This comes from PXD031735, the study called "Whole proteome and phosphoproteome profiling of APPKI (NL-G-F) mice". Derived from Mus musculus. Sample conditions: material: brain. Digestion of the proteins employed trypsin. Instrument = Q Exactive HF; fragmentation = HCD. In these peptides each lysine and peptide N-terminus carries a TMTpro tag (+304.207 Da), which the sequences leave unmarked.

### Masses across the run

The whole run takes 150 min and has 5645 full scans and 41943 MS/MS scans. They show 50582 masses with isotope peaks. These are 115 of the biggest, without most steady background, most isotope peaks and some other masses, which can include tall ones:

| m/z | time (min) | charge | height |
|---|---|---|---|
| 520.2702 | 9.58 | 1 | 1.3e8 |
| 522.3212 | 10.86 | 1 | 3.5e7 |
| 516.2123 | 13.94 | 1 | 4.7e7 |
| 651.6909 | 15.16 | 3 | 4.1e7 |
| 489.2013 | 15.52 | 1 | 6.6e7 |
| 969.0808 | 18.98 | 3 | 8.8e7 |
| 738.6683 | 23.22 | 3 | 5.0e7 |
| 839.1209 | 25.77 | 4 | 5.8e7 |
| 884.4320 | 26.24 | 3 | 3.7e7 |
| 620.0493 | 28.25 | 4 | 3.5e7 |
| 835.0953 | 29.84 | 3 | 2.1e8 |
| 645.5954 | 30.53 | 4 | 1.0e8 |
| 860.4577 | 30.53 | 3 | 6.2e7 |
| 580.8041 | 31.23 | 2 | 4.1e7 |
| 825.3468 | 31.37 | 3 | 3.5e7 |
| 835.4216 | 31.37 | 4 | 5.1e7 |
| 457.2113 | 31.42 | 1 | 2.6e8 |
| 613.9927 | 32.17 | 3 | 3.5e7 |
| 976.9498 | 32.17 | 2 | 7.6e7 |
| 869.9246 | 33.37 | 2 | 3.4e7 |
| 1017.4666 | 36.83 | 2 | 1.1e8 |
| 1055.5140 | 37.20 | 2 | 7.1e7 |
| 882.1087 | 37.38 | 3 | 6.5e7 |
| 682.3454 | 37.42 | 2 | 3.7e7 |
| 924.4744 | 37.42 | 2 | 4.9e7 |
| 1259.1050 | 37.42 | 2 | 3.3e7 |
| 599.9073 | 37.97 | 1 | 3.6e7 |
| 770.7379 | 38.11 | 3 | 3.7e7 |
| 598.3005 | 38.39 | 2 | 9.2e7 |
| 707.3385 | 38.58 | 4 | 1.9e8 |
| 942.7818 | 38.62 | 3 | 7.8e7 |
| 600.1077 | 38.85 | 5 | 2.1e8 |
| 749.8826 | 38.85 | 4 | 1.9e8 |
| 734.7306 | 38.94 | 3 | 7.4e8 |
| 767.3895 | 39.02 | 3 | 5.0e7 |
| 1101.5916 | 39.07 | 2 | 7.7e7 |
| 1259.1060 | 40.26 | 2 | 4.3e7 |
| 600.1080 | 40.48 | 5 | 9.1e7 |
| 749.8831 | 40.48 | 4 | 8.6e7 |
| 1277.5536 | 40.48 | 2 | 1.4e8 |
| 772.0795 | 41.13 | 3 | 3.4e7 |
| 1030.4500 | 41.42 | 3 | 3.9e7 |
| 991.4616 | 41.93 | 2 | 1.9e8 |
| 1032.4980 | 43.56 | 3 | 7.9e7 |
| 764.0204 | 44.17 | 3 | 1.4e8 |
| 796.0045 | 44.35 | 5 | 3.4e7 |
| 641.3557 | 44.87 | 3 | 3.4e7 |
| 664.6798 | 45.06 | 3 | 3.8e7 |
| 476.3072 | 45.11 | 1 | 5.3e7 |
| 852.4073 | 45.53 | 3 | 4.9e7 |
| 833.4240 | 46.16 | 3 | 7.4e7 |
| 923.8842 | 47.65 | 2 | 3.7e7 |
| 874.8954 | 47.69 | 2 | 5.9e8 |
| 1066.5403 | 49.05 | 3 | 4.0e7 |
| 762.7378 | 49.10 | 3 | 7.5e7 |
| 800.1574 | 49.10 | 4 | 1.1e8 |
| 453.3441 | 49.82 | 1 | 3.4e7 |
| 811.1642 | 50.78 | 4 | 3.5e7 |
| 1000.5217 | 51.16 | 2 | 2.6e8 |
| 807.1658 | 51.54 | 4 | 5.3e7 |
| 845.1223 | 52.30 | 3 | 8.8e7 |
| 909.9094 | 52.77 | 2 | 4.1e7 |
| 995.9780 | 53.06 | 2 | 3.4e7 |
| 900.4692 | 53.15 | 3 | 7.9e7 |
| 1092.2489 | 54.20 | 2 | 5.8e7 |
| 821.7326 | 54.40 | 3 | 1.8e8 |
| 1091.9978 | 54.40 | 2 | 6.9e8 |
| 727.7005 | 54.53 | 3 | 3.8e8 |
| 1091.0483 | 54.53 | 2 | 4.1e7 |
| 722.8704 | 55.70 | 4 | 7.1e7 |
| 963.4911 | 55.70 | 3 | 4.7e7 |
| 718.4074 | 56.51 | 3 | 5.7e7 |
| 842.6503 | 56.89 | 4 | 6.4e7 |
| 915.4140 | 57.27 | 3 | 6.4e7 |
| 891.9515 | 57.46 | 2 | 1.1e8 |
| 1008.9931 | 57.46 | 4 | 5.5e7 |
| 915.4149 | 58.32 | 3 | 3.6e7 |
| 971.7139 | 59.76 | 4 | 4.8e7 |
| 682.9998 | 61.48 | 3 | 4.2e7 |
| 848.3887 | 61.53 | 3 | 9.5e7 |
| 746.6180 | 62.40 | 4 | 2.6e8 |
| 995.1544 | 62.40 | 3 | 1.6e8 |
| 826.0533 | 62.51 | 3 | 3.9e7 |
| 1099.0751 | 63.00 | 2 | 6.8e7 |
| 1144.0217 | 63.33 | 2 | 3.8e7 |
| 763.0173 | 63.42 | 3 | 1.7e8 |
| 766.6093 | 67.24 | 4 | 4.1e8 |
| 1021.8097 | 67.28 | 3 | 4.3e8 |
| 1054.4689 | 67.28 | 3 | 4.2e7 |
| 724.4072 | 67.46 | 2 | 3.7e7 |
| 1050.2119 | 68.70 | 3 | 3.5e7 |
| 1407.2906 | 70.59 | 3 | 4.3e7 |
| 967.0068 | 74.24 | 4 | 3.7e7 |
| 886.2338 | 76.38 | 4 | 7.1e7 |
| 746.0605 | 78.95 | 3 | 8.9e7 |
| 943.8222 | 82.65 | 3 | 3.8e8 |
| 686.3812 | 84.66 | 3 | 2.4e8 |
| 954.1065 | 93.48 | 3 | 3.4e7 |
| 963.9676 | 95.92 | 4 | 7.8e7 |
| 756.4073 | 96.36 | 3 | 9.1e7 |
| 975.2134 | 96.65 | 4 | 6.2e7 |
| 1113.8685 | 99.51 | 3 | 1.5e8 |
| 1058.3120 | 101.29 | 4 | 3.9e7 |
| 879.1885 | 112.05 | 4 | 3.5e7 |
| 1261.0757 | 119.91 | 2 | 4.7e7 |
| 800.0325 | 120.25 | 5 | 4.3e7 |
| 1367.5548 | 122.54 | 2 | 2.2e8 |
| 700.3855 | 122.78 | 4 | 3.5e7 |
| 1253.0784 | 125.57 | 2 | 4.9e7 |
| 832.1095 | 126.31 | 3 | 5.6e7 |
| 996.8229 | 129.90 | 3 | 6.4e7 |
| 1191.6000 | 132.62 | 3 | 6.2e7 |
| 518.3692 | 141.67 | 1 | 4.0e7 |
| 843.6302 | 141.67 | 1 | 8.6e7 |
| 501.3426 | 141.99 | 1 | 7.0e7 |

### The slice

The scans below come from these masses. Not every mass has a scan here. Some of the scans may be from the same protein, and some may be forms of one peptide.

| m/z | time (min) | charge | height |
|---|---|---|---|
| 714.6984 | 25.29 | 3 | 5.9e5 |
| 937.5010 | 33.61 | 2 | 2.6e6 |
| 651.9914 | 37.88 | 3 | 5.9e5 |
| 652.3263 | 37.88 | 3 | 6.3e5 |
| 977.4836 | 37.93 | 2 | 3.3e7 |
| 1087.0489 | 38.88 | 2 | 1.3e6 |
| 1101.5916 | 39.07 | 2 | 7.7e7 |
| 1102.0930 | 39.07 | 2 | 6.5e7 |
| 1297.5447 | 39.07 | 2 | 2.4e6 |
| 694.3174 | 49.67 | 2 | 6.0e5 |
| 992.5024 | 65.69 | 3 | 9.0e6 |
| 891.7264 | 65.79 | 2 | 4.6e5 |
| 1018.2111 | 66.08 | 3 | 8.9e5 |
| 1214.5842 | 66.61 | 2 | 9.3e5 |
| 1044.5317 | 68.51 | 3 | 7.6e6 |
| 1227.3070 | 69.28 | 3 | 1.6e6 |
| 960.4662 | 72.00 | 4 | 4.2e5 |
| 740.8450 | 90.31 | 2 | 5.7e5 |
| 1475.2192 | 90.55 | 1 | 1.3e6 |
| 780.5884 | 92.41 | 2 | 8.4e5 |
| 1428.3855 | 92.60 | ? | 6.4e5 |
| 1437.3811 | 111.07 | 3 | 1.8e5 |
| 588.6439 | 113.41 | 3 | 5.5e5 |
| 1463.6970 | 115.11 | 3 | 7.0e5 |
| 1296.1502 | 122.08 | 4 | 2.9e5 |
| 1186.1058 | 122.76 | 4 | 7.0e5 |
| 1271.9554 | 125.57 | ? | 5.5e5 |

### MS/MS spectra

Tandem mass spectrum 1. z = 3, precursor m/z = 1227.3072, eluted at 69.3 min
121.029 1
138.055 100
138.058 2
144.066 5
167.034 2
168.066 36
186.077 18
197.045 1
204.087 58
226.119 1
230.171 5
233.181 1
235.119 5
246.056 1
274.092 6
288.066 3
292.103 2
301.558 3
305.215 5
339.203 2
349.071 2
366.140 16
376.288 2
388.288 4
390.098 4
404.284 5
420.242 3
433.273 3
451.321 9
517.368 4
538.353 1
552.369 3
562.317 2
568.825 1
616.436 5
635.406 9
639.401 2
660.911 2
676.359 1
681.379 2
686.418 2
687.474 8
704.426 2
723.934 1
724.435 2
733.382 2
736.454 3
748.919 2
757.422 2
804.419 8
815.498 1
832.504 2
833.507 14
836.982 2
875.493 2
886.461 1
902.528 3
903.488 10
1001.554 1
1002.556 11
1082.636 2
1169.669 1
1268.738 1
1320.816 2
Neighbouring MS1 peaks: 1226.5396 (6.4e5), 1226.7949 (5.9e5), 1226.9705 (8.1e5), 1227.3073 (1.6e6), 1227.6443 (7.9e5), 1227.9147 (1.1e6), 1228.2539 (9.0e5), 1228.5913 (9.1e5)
ID: DKTESVTSGPLSPEGS(ph)PSKS(ph)PSK at M+1
P(correct): 0.45
Lower-ranked matches: DKTESVTSGPLS(ph)PEGSPSKS(ph)PSK at M+1 [0.30]; DKTESVTSGPLSPEGS(ph)PS(ph)KSPSK at M+1 [0.05]
These differ only in where the modification sits.
Fragment matches for the first candidate:
y3	635.406
y1	451.321
tag ion	305.215
b1	420.242
y7-98^2	660.911
b9^2	757.422
b4	1082.636
y4-98	704.426
y7-98	1320.816
b6	1268.738
b5	1169.669
y2	538.353

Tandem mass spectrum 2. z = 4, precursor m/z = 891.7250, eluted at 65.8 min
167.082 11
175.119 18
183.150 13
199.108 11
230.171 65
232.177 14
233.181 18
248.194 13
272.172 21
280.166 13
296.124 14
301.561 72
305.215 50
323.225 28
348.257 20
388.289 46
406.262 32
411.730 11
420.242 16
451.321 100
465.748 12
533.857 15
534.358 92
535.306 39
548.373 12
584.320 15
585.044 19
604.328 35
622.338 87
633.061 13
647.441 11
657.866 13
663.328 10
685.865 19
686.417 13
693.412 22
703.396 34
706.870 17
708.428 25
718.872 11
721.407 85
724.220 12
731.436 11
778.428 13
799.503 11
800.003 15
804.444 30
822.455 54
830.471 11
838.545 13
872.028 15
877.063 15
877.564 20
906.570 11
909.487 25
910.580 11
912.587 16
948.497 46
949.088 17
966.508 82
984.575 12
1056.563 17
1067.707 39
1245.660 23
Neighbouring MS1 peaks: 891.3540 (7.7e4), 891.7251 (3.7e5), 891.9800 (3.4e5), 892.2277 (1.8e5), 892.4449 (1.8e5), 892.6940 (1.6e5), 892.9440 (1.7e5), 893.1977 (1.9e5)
ID: TESVTSGPLS(ph)PEGSPSKS(ph)PSKK
P(correct): 0.85
Lower-ranked matches: TESVTSGPLS(ph)PEGSPS(ph)KSPSKK [0.05]
These differ only in where the modification sits.
Fragment matches for the first candidate:
y1	451.321
y4^2	534.358
b3	622.338
b4	721.407
b7	966.508
b5	822.455
tag ion	305.215
y18^3	948.497
b2	535.306
y4	1067.707
b3-18	604.328
b4-18	703.396
b1	406.262
b5-18	804.444
b6	909.487
b10-98	1245.660
a4	693.412
y8-98^2+i	877.564
y10-98^2	949.088
y8-98^2	877.063

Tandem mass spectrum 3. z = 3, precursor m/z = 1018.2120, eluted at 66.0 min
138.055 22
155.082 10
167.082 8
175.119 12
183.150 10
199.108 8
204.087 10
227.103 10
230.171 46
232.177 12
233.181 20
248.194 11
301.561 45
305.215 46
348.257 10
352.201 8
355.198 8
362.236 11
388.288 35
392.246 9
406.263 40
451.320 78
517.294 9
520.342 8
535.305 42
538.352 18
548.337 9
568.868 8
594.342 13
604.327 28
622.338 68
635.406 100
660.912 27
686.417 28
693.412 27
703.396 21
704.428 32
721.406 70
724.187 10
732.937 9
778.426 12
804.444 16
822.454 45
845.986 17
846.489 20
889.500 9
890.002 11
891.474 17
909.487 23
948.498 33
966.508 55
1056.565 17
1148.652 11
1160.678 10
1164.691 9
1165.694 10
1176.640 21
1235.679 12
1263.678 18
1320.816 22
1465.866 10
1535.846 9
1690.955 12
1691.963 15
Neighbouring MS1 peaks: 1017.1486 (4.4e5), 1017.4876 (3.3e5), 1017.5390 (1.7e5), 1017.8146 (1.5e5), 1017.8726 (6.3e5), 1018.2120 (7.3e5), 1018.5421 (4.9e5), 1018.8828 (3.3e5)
ID: TESVTSGPLSPEGSPSKS(ph)PSK at M+1
P(correct): 0.99
Fragment matches:
y3	635.406
y1	451.320
b4	721.406
b3	622.338
b7	966.508
tag ion	305.215
b5	822.454
b2	535.305
b1	406.263
b7-18	948.498
y4-98	704.428
b3-18	604.327
a4	693.412
y7-98^2	660.912
b6	909.487
y7-98	1320.816
b9	1176.640
b4-18	703.396
y11-98^2+i	846.489
b10	1263.678
y2	538.352
b6-18	891.474
y11-98^2	845.986
b5-18	804.444
y11-98+i	1691.963
a3	594.342
a10	1235.679
y11-98	1690.955
y12-98^2+i	890.002
a9	1148.652
int(PE)	227.103
int(GP)	155.082
y9-98^2	732.937
b2-18	517.294
y12-98^2	889.500
int(PE-28)	199.108
y5-98^2	568.868
int(SGPL)	355.198
y2-18	520.342

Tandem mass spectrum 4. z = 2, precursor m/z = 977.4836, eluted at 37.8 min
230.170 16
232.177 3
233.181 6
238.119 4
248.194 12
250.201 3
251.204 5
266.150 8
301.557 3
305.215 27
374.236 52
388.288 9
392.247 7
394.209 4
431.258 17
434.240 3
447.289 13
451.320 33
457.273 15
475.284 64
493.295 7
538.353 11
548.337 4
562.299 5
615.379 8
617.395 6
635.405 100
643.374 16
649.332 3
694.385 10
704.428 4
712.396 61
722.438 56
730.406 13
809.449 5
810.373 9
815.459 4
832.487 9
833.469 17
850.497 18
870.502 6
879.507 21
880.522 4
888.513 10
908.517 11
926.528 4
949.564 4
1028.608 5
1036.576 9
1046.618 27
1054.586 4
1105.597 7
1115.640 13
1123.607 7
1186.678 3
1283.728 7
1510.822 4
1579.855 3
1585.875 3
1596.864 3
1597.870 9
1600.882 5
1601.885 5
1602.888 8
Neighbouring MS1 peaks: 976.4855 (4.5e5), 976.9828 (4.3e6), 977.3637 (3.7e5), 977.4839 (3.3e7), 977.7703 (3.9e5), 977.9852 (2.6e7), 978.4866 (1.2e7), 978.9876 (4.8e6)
ID: ST(ph)PAS(ph)PVQSPSK
P(correct): 0.80
Lower-ranked matches: S(ph)TPAS(ph)PVQSPSK [0.10]; ST(ph)PASPVQS(ph)PSK [0.05]
These differ only in where the modification sits.
Fragment matches for the first candidate:
y3	635.405
y6^2	475.284
y4	722.438
y1	451.320
y7	1046.618
tag ion	305.215
y5	850.497
y5-17	833.469
b4-98	643.374
y8-98	1115.640
y2	538.353
y5-18	832.487
b5-98	810.373
y10-98	1283.728
b1	392.247
y3-18	617.395
y7-18	1028.608
y6	949.564
y4-18	704.428
y9-98	1186.678

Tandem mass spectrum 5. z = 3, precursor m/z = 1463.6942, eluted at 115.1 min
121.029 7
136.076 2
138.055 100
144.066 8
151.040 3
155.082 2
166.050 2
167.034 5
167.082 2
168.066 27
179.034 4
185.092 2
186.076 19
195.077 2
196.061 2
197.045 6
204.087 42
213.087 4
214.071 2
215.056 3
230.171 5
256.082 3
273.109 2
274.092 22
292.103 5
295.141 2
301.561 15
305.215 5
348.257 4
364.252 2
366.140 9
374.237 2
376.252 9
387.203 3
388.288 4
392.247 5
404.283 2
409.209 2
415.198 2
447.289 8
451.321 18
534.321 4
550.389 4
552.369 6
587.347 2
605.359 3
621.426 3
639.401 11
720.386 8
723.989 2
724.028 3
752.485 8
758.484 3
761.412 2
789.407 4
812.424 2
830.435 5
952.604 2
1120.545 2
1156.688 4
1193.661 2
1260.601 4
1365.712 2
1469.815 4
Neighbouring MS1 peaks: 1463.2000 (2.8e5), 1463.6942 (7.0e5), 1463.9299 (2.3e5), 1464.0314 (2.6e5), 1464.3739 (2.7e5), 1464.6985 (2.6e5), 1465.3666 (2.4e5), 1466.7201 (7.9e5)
ID: SPSANS(ph)PQSSAVS(ph)PTPDITSEPPGYIYSSNFHAVK at M+1
P(correct): 0.25
Lower-ranked matches: SPSANS(ph)PQSSAVSPT(ph)PDITSEPPGYIYSSNFHAVK at M+1 [0.15]; SPSANS(ph)PQSSAVSPTPDITS(ph)EPPGYIYSSNFHAVK at M+1 [0.10]; SPSANS(ph)PQS(ph)SAVSPTPDITSEPPGYIYSSNFHAVK at M+1 [0.05]
These differ only in where the modification sits.
Fragment matches for the first candidate:
y1	451.321
b1	392.247
tag ion	305.215
b6-98	830.435
y2	550.389
y10	1469.815
y3	621.426
y4	758.484
b5	761.412
Imm-Y	136.076
a1	364.252
y8	1193.661

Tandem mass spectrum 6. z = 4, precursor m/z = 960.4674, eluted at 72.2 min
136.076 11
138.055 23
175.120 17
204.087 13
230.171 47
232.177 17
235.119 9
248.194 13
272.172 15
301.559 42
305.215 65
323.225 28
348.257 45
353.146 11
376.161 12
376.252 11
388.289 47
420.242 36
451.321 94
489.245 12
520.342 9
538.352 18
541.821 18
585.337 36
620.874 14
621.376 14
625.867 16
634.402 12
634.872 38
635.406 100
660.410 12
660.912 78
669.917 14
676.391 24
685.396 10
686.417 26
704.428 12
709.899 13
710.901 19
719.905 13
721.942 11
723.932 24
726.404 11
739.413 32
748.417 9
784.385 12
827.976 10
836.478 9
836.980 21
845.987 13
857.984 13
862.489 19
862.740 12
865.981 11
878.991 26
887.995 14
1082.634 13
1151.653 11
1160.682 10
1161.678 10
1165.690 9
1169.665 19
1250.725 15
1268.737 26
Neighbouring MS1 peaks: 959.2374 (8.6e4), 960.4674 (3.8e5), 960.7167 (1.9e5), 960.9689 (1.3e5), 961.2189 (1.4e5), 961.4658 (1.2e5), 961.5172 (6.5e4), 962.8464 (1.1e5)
ID: DKTESVTS(ph)GPLS(ph)PEGS(ph)PSKS(ph)PSK
P(correct): 0.70
Lower-ranked matches: DKTESVT(ph)SGPLS(ph)PEGS(ph)PSKS(ph)PSK [0.20]
These differ only in where the modification sits.
Fragment matches for the first candidate:
y3	635.406
y1	451.321
y7-98^2	660.912
tag ion	305.215
b6^2	634.872
b5^2	585.337
b1	420.242
b6	1268.737
b7-18^2	676.391
b5	1169.665
b4^2	541.821
y2	538.352
b6-18^2	625.867
b6-18	1250.725
b8-98^2	719.905
b4	1082.634
y7^2	709.899
y4-98	704.428
b5-18	1151.653
b7^2	685.396
b9-98^2	748.417
y2-18	520.342

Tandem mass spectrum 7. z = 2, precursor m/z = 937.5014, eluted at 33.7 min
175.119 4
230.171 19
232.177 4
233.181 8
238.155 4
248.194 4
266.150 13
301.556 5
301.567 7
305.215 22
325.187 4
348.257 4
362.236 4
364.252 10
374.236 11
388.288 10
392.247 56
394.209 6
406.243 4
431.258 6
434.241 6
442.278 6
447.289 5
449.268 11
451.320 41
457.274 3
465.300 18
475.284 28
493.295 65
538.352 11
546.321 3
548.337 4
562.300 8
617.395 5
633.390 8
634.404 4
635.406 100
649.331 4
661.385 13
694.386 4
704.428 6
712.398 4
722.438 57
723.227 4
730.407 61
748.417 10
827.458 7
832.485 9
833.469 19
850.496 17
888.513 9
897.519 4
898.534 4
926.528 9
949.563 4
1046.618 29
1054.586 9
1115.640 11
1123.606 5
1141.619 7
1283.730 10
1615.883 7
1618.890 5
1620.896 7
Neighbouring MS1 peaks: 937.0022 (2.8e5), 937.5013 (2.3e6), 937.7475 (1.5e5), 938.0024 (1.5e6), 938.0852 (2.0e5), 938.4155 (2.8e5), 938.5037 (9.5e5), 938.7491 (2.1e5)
ID: STPAS(ph)PVQSPSK
P(correct): 0.99
Fragment matches:
y3	635.406
b2	493.295
b5-98	730.407
y4	722.438
b1	392.247
y1	451.320
y7	1046.618
y6^2	475.284
tag ion	305.215
y5-17	833.469
a2	465.300
y5	850.496
b4	661.385
y8-98	1115.640
y2	538.352
a1	364.252
y10-98	1283.730
y5-18	832.485
precursor-98^2	888.513
b7-98	926.528
b8-98	1054.586
a4	633.390
b6-98	827.458
b9-98	1141.619
y4-18	704.428
y3-18	617.395
int(PVQ)	325.187
y6	949.563

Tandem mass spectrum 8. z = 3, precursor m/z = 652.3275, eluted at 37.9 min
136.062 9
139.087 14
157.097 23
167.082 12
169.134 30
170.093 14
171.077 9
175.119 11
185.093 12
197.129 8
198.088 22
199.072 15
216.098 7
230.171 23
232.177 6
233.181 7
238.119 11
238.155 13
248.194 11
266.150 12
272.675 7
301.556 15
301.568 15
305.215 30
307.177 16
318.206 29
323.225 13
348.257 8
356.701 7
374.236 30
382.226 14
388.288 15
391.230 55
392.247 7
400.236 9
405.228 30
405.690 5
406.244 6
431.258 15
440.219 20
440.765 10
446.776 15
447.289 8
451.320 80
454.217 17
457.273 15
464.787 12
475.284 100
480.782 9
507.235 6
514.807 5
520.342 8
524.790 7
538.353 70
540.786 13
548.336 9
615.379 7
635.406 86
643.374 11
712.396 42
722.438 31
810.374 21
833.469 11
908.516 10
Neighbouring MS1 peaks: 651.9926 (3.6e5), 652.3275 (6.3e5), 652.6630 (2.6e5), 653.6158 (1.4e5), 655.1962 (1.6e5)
ID: ST(ph)PAS(ph)PVQSPSK at M+1
P(correct): 0.85
Lower-ranked matches: ST(ph)PAS(ph)PVQ(deam)SPSK [0.10]
A deamidated peptide is hard to tell from a heavier isotope of the unmodified one.
Fragment matches for the first candidate:
y6^2	475.284
y3	635.406
y1	451.320
y2	538.353
y4	722.438
tag ion	305.215
y3^2	318.206
b5-98	810.374
y5-17	833.469
b4-98	643.374
y2-18	520.342
b1	392.247
y7-18^2	514.807

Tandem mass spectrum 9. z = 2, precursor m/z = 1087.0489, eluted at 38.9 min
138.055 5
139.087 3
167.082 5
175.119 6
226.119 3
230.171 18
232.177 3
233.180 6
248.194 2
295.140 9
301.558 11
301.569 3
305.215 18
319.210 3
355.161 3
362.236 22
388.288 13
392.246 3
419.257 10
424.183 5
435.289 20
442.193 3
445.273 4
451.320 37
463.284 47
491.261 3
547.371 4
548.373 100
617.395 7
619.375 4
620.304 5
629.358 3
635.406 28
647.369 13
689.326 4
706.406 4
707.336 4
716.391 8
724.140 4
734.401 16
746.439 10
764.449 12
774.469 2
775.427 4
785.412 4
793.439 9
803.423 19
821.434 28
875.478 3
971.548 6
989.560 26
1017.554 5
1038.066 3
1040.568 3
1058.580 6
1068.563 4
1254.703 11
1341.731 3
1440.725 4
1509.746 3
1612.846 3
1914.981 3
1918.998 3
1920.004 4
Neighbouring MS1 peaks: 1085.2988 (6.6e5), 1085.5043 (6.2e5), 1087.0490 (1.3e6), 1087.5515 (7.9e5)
ID: GTPSSSPVS(ph)PQESPK
P(correct): 0.90
Fragment matches:
y2	548.373
b2	463.284
y1	451.320
y3	635.406
b6	821.434
y6	989.560
b1	362.236
a2	435.289
b6-18	803.423
tag ion	305.215
b5	734.401
b4	647.369
y4	764.449
y9-98	1254.703
y4-18	746.439
a6	793.439
b5-18	716.391
y3-18	617.395
y7-98	1058.580
y6-18	971.548
b8	1017.554
b2-18	445.273
b12-98	1440.725
a5	706.406
a4	619.375
int(PQ)	226.119
precursor-98^2	1038.066
y13-98	1612.846
b4-18	629.358
y5-17	875.478
int(PQES)	442.193
int(PQE)	355.161
y10-98	1341.731

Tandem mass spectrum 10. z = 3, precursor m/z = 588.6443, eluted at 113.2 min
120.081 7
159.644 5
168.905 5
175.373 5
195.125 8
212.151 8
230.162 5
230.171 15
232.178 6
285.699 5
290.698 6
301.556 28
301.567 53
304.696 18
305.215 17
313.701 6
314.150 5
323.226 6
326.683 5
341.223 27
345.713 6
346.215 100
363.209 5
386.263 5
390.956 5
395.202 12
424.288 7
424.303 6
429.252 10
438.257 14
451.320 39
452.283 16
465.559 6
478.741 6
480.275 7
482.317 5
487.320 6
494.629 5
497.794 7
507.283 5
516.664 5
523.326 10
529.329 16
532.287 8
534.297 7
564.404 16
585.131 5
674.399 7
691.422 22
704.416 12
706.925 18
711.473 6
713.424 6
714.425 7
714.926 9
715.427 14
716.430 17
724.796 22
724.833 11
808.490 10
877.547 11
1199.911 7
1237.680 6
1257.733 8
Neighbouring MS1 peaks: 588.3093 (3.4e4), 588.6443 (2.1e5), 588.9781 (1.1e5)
ID: FRT(ph)PS(ph)FLK
P(correct): 0.99
Fragment matches:
b3-98^2	346.215
y1	451.320
b3-98	691.422
b2^2	304.696
tag ion	305.215
y2	564.404
b1	452.283
b3^2	395.202
y5-98	877.547
Imm-F	120.081
a1	424.288
y3	711.473

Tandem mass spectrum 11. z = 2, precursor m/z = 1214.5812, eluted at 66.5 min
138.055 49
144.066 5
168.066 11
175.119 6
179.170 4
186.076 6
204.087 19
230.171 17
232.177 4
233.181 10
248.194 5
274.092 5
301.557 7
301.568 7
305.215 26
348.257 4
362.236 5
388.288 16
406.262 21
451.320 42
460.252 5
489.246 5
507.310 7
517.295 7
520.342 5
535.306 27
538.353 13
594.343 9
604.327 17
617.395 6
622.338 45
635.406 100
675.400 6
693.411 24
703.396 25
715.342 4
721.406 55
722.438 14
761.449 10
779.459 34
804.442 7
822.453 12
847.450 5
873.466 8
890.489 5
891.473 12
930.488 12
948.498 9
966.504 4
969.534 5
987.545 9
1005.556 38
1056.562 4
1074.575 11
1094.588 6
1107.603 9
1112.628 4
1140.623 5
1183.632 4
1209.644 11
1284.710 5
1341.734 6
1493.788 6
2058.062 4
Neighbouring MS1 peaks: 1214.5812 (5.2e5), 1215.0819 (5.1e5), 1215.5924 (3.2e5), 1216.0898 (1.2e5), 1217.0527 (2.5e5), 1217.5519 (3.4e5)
Against scan 2, the neutral mass is about 1135.72 Da lighter. Shared peaks include that scan's b1, b2, b3, b4, b5 and y1.
ID: TESVTS(ph)GPLS(ph)PEGSPSK
P(correct): 0.99
Fragment matches:
y3	635.406
b4	721.406
b3	622.338
y1	451.320
y7	1005.556
y5	779.459
b2	535.306
tag ion	305.215
b4-18	703.396
a4	693.411
b1	406.262
b3-18	604.327
y4	722.438
y2	538.353
b5	822.453
b6-98	891.473
y8-98	1074.575
y5-18	761.449
y7-18	987.545
b7-98	948.498
a3	594.343
b5-18	804.442
a2	507.310
b2-18	517.295
y3-18	617.395
y11-98	1341.734
y2-18	520.342
y6-18	890.489
y10-98	1284.710

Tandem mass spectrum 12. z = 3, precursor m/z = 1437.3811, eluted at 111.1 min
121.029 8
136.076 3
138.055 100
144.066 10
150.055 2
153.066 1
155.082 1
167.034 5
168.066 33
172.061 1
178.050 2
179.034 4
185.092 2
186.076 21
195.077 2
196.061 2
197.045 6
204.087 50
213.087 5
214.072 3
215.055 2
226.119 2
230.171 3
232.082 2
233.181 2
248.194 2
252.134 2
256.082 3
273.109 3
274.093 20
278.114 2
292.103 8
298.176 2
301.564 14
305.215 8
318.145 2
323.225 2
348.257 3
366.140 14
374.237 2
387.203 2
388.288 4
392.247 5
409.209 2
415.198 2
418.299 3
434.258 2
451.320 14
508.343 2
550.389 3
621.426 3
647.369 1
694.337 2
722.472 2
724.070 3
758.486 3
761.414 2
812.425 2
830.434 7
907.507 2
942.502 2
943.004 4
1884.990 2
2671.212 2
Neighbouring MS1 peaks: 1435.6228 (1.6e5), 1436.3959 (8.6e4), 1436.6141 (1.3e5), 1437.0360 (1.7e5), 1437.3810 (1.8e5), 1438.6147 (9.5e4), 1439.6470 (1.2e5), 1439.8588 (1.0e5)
ID: SPSANS(ph)PQSSAVSPTPDITSEPPGYIYSSNFHAVK at M+2
P(correct): 0.55
Lower-ranked matches: SPSANSPQSSAVS(ph)PTPDITSEPPGYIYSSNFHAVK at M+2 [0.10]; SPSANS(ph)PQSSAVSPTPDITSEPPGYIYSSN(deam)FHAVK at M+1 [0.05]; SPSANSPQSSAVSPT(ph)PDITSEPPGYIYSSNFHAVK at M+2 [0.05]
Fragment matches for the first candidate:
y1	451.320
tag ion	305.215
b6-98	830.434
b1	392.247
y14^2+i	943.004
y2	550.389
Imm-Y	136.076
y3	621.426
y4	758.486
b5	761.414
y14^2	942.502
b4	647.369

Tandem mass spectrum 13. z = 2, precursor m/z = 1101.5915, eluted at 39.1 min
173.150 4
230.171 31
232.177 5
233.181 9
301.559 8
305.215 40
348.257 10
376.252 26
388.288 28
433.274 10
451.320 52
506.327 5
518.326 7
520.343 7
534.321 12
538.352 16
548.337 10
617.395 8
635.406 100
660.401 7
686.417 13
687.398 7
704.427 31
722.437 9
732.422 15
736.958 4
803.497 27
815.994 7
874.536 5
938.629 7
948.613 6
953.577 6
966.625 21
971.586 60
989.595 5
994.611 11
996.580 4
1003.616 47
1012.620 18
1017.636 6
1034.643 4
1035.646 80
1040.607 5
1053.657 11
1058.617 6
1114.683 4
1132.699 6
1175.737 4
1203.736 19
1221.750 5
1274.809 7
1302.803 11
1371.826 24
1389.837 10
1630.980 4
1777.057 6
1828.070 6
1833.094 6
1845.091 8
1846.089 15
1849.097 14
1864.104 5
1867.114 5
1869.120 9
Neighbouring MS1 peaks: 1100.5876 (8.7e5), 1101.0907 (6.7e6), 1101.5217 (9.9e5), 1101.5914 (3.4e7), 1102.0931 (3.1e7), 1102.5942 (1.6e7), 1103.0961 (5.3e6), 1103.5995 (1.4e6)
ID: AGTKS(ph)PAVS(ph)PSK
P(correct): 0.98
Fragment matches:
y3	635.406
b5-98	1035.646
y7-98	971.586
y1	451.320
tag ion	305.215
y4-98	704.427
y5-98	803.497
b1	376.252
b4	966.625
b7-98	1203.736
y2	538.352
b3	534.321
b8-98	1302.803
b2	433.274
a1	348.257
y3-18	617.395
a4	938.629
y2-18	520.343
b4-18	948.613
b6-98	1132.699
y6-98	874.536
a3	506.327

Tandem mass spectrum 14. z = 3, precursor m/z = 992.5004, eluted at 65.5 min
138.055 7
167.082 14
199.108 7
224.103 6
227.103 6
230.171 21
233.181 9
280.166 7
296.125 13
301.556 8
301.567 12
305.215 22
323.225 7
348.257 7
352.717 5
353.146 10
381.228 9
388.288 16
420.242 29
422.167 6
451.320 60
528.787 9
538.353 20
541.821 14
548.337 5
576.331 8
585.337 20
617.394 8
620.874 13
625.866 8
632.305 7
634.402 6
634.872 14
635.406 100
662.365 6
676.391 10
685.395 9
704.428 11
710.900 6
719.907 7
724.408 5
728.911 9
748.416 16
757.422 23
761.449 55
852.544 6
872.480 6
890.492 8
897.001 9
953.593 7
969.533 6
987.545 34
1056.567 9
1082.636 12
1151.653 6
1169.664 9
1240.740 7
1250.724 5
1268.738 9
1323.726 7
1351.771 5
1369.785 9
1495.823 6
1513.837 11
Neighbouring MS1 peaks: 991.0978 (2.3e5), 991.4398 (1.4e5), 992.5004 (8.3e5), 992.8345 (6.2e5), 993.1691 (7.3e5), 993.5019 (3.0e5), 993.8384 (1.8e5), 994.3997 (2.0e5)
Relative to scan 11, this peptide measures about 547.33 Da heavier. Shared peaks include that scan's y1, y2 and y3. Shifted by that mass: scan 11's b1 to 953.593 (b3 here), b2 to 1082.636 (b4 here), b3 to 1169.664 (b5 here), b4 to 1268.738 (b6 here), b5 to 1369.785 (b7 here).
ID: DKTESVTSGPLS(ph)PEGS(ph)PSK
P(correct): 0.95
Fragment matches:
y3	635.406
y1	451.320
y5-98	761.449
y7-98	987.545
b1	420.242
b9^2	757.422
tag ion	305.215
b5^2	585.337
y2	538.353
b9-18^2	748.416
b6^2	634.872
b4^2	541.821
b4	1082.636
y4-98	704.428
b9	1513.837
b7-18^2	676.391
b6	1268.738
y5-98^2	381.228
b5	1169.664
b8^2	728.911
b7^2	685.395
b12-98^2	897.001
b7	1369.785
b5-18^2	576.331
y6-98	890.492
y3-18	617.394
b6-18^2	625.866
b8-18^2	719.907
a6	1240.740
b3	953.593
int(PE-28)	199.108
b2	852.544
b5-18	1151.653
b9-18	1495.823
int(PE)	227.103
b6-18	1250.724
y4-98^2	352.717
b7-18	1351.771

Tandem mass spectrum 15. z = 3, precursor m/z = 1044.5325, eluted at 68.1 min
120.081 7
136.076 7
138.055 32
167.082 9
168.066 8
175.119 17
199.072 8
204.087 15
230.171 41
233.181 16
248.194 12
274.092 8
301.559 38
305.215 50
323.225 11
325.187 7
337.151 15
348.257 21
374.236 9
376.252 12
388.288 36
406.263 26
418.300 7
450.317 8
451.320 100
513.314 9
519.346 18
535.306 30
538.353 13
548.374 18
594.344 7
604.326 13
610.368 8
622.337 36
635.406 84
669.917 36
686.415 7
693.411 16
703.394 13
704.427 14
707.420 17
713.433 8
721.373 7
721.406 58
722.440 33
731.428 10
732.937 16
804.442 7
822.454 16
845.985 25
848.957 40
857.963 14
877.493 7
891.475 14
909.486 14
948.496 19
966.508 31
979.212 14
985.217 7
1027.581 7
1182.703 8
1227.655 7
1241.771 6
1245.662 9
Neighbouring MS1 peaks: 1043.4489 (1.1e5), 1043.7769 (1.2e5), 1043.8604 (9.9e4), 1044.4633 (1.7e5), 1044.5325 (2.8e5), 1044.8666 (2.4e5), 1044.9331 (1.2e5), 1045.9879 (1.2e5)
Against scan 2, this peptide measures about 432.30 Da lighter. The peaks in common include scan 2's b1, b2, b3, b4, b5, b6, b7 and y1. Shifted by that mass: that scan's y4 to 635.406 (y3 here).
ID: TESVTSGPLS(ph)PEGS(ph)PSKSPSK
P(correct): 0.99
Fragment matches:
y1	451.320
y3	635.406
b4	721.406
tag ion	305.215
b3	622.337
y7^2	669.917
y4	722.440
b7	966.508
b2	535.306
b1	406.263
y11-98^2	845.985
b7-18	948.496
a4	693.411
y9-98^2	732.937
b5	822.454
b6-18	891.475
b6	909.486
y4-18	704.427
b4-18	703.394
y2	538.353
b3-18	604.326
b10-98	1245.662
a3	594.344
b5-18	804.442
y6	1241.771

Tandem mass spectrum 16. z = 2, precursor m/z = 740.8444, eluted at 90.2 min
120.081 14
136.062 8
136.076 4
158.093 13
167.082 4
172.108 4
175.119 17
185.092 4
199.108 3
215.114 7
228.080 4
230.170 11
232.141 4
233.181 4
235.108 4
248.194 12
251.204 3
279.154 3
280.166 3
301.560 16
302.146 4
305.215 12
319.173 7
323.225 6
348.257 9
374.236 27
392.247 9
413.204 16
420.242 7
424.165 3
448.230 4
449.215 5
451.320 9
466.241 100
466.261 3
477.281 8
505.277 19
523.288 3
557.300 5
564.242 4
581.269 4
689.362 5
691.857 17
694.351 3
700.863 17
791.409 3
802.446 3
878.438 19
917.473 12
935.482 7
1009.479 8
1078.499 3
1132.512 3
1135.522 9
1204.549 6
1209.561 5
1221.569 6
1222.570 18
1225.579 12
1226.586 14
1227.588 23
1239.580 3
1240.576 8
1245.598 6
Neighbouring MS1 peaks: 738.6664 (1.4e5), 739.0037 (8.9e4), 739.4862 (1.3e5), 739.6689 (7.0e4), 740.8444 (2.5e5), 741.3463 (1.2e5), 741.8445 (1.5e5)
ID: S(ph)MPSLDFSGR
P(correct): 0.95
Fragment matches:
y4	466.241
b2-98	505.277
y8	878.438
y1	175.119
precursor-98^2	691.857
int(PSLD)	413.204
Imm-F	120.081
y1-17	158.093
tag ion	305.215
b6-98	917.473
y9	1009.479
y3	319.173
y2-17	215.114
b4-98	689.362
y4-17	449.215
int(PS)	185.092
y3-17	302.146
y5	581.269
y2	232.141
y5-17	564.242
y4-18	448.230
int(PS-18)	167.082
int(FS)	235.108
b5-98	802.446
y6	694.351

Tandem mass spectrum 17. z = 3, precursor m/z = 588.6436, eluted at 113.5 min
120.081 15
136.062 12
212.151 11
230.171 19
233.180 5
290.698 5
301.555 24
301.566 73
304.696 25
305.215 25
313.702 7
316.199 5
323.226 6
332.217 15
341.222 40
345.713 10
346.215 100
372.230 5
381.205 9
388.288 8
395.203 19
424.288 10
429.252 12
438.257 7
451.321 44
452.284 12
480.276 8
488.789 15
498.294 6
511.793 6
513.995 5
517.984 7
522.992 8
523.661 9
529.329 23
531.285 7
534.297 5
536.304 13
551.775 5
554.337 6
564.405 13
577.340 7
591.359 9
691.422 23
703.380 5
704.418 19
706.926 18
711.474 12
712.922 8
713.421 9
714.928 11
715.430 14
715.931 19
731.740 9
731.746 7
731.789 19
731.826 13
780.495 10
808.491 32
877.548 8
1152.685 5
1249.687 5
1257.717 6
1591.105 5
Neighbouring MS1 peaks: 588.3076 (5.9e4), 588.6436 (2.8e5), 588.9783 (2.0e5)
The same precursor as scan 10 and at about the same time. The peaks in common include scan 10's b1, b2^2, b3^2, y1, y2 and y3.
ID: FRT(ph)PS(ph)FLK
P(correct): 0.99
Fragment matches:
b3-98^2	346.215
y1	451.321
b2^2	304.696
tag ion	305.215
b3-98	691.422
b3^2	395.203
Imm-F	120.081
y2	564.405
b1	452.284
y3	711.474
y4-98	780.495
a1	424.288
b2-17	591.359
y5-98	877.548
b6-98^2	551.775

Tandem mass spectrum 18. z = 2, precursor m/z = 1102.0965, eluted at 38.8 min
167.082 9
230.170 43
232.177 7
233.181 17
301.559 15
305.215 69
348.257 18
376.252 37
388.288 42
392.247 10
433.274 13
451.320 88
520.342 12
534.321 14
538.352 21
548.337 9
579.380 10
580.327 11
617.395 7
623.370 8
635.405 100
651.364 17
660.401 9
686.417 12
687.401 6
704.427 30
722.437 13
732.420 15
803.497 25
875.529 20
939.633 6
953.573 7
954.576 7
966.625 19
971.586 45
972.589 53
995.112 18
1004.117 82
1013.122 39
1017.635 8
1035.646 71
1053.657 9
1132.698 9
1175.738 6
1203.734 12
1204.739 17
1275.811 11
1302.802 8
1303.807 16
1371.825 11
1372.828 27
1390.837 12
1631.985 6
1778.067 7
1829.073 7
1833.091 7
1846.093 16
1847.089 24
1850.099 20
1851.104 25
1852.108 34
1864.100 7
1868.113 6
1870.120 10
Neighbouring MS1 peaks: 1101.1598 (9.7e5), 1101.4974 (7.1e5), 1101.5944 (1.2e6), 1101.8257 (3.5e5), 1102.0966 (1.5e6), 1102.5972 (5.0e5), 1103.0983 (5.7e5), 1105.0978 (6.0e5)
ID: AGTKS(ph)PAVS(ph)PSK at M+1
P(correct): 0.80
Fragment matches:
y3	635.405
y1	451.320
b5-98	1035.646
tag ion	305.215
y7-98+i	972.589
y7-98	971.586
b1	376.252
y4-98	704.427
y5-98	803.497
y2	538.352
b4	966.625
a1	348.257
b7-98+i	1204.739
b7^2	651.364
b8-98+i	1303.807
b3	534.321
b2	433.274
y2-18	520.342
b7-98	1203.734
b6-98	1132.698
b8-98	1302.802
y3-18	617.395

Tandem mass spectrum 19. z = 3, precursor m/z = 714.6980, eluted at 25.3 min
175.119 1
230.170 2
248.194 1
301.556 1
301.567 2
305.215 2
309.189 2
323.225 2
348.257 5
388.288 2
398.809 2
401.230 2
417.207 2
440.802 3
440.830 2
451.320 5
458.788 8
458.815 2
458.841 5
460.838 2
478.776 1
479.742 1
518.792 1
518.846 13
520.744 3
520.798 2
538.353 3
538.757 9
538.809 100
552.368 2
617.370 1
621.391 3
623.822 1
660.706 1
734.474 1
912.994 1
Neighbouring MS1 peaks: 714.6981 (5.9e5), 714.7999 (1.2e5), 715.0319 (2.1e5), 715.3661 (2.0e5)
ID: SRS(ph)PSTESQLM(ox)SK
P(correct): 0.70
Lower-ranked matches: S(ph)RSPSTESQLM(ox)SK [0.15]
These differ only in where the modification sits.
Fragment matches for the first candidate:
y1	451.320
y2	538.353
y3-64	621.391
b3-98^2	309.189
tag ion	305.215
b5-98^2	401.230
b9-98^2	623.822
y4-64	734.474
b3-98	617.370

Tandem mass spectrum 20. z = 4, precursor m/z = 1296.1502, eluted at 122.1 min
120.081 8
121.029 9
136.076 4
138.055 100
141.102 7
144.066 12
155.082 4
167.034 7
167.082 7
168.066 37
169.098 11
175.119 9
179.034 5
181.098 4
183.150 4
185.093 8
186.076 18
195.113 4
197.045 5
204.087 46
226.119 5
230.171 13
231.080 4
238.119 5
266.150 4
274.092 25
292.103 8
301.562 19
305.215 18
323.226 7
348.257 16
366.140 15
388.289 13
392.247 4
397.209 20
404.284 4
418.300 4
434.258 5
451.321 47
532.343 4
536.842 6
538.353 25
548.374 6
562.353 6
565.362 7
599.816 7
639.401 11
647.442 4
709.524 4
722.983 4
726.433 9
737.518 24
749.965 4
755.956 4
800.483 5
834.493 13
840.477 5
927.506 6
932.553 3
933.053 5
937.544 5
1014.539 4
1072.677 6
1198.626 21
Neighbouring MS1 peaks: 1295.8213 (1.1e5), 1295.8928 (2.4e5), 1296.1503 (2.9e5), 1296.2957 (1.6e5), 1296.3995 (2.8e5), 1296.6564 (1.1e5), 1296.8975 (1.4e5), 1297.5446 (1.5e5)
ID: not identified

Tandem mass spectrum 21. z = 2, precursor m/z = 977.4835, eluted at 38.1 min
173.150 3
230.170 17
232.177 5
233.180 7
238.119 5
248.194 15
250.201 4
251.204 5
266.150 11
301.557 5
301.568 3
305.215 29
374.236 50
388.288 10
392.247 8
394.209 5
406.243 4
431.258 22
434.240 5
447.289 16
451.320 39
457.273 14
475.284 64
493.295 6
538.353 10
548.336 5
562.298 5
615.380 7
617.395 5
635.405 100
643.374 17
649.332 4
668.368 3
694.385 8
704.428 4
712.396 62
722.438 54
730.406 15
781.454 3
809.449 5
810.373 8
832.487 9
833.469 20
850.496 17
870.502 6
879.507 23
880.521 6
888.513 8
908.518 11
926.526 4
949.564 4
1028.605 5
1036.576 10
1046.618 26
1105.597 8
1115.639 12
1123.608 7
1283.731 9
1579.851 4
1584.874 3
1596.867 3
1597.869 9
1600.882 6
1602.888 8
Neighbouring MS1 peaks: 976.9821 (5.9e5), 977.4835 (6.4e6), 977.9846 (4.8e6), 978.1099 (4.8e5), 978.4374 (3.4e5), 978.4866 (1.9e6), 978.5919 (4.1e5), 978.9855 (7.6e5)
Against scan 7, the neutral mass is about 79.96 Da heavier. Recurring here: scan 7's y1, y2, y3, y4, y5, y6, y6^2 and y7.
ID: ST(ph)PAS(ph)PVQSPSK
P(correct): 0.90
Lower-ranked matches: S(ph)TPAS(ph)PVQSPSK [0.10]
These differ only in where the modification sits.
Fragment matches for the first candidate:
y3	635.405
y6^2	475.284
y4	722.438
y1	451.320
tag ion	305.215
y7	1046.618
y5-17	833.469
b4-98	643.374
y5	850.496
y8-98	1115.639
y2	538.353
y10-98	1283.731
y5-18	832.487
b5-98	810.373
b1	392.247
y3-18	617.395
y7-18	1028.605
y6	949.564
y4-18	704.428

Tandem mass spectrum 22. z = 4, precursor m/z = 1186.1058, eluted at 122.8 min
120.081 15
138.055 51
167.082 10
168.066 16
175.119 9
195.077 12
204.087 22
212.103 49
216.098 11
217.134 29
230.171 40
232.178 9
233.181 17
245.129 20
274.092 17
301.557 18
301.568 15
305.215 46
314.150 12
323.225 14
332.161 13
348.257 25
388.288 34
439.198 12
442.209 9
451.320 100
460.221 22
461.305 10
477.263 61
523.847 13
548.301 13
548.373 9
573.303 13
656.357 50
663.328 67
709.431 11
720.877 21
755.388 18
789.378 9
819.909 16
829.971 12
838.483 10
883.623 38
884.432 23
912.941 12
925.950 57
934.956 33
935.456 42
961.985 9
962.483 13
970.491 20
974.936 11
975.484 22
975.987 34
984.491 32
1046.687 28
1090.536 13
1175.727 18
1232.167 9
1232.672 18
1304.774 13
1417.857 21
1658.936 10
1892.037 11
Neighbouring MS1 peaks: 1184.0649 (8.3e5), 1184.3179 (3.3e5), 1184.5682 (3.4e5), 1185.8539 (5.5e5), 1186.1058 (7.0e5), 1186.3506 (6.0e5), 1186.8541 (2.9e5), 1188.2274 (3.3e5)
ID: GDADTKDES(ph)EETVPNPFSQLTDQELEEYKK at M+2
P(correct): 0.98
Fragment matches:
y1	451.320
b4	663.328
b2	477.263
b7^2	656.357
int(PN)	212.103
tag ion	305.215
b12-98^2+i	935.456
y2	883.623
b12-98^2	934.956
b13-98^2	984.491
int(PF-28)	217.134
y3	1046.687
b11-98^2	884.432
int(PFSQ)	460.221
b8^2	720.877
y6	1417.857
int(PF)	245.129
y4	1175.727
b9-98^2	755.388
y15^2+i	1232.672
b10-98^2	819.909
Imm-F	120.081
int(PFS)	332.161
y5	1304.774
b3	548.301
int(PFSQL)	573.303
y3^2	523.847
int(PFS-18)	314.150
y6^2	709.431
b12-18^2	974.936
int(SQ)	216.098
y15^2	1232.167

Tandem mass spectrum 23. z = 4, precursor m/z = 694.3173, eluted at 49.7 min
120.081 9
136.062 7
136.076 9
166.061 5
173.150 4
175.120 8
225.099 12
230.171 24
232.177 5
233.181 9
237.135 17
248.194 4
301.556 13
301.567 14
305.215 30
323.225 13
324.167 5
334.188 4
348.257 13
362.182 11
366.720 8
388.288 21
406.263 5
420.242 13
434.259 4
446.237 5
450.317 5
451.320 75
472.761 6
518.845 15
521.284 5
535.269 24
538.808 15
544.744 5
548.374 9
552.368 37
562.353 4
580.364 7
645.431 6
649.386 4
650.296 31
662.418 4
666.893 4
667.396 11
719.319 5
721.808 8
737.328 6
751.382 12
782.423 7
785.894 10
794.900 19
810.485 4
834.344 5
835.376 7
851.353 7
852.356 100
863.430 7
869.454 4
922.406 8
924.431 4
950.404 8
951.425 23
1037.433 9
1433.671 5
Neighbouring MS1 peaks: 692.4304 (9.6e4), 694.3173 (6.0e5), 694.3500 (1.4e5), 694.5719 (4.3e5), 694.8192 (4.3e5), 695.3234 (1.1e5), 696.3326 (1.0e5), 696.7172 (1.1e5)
ID: DDDSDVHSPRYS(ph)FSDDTK
P(correct): 0.65
Lower-ranked matches: DDDSDVHS(ph)PRYSFSDDTK [0.30]; DDDSDVHSPRYSFS(ph)DDTK [0.05]
These differ only in where the modification sits.
Fragment matches for the first candidate:
b5	852.356
y1	451.320
y2	552.368
b3	650.296
tag ion	305.215
b2	535.269
b6	951.425
y11-98^2	794.900
int(VH)	237.135
b1	420.242
y10-98^2	751.382
int(HS)	225.099
y3	667.396
Imm-Y	136.076
Imm-F	120.081
y11-17^2	835.376
y4	782.423
y12-98^2	863.430
b4	737.328
b5-18	834.344
b4-18	719.319
b7^2	544.744
int(VHS)	324.167
y3-18	649.386
y5	869.454

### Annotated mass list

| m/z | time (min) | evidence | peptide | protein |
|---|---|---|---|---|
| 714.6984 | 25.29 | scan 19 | SRS(ph)PSTESQLM(ox)SK (site uncertain) | Add2 |
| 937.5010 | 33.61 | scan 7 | STPAS(ph)PVQSPSK | Add2 |
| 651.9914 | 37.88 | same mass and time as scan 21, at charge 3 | ST(ph)PAS(ph)PVQSPSK (site uncertain) | Add2 |
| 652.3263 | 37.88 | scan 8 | ST(ph)PAS(ph)PVQSPSK at M+1 | Add2 |
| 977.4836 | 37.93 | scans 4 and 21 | ST(ph)PAS(ph)PVQSPSK (site uncertain) | Add2 |
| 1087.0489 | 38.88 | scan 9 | GTPSSSPVS(ph)PQESPK | Sorbs1 |
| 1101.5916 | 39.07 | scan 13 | AGTKS(ph)PAVS(ph)PSK | Add2 |
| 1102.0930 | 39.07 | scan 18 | AGTKS(ph)PAVS(ph)PSK at M+1 (uncertain) | Add2, if the peptide is right |
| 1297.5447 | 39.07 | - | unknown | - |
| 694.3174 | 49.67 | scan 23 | DDDSDVHSPRYS(ph)FSDDTK (site uncertain) | Sorbs1 |
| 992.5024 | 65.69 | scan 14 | DKTESVTSGPLS(ph)PEGS(ph)PSK | Add2 |
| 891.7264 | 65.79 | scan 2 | TESVTSGPLS(ph)PEGSPSKS(ph)PSKK (site uncertain) | Add2 |
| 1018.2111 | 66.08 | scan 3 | TESVTSGPLSPEGSPSKS(ph)PSK at M+1 | Add2 |
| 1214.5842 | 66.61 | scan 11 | TESVTS(ph)GPLS(ph)PEGSPSK | Add2 |
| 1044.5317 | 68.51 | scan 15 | TESVTSGPLS(ph)PEGS(ph)PSKSPSK | Add2 |
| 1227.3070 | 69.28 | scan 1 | DKTESVTSGPLSPEGS(ph)PSKS(ph)PSK at M+1 (only a guess) | Add2, if the peptide is right |
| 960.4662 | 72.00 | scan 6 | DKTESVTS(ph)GPLS(ph)PEGS(ph)PSKS(ph)PSK (site uncertain) | Add2 |
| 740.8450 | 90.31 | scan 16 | S(ph)MPSLDFSGR | Sorbs1 |
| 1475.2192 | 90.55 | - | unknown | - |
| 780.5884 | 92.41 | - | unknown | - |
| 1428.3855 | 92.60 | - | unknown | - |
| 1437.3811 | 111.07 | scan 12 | SPSANS(ph)PQSSAVSPTPDITSEPPGYIYSSNFHAVK at M+2 (uncertain) | Sorbs1, if the peptide is right |
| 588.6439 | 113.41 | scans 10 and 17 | FRT(ph)PS(ph)FLK | Add2 (or a close relative) |
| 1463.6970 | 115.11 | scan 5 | SPSANS(ph)PQSSAVS(ph)PTPDITSEPPGYIYSSNFHAVK at M+1 (only a guess) | Sorbs1, if the peptide is right |
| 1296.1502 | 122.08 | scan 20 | unknown | - |
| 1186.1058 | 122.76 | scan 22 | GDADTKDES(ph)EETVPNPFSQLTDQELEEYKK at M+2 | Add2 |
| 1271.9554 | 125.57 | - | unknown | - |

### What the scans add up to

- Scans 2, 3, 4, 6, 7, 8, 10, 11, 13, 14, 15, 17, 19, 21 and 22: 10 peptides of Beta-adducin (Add2, Q9QYB8). These scans cover residues 528-570, 598-621, 681-704 and 708-715 of its 725 residues. 1 of the peptides could also come from a close relative. Scans 1 and 18 may belong here too.
- Scans 9, 16 and 23: 3 peptides of Sorbin and SH3 domain-containing protein 1 (Sorbs1, Q62417). These scans cover residues 50-64, 243-260 and 694-703 of its 1290 residues. Scans 5 and 12 may belong here too.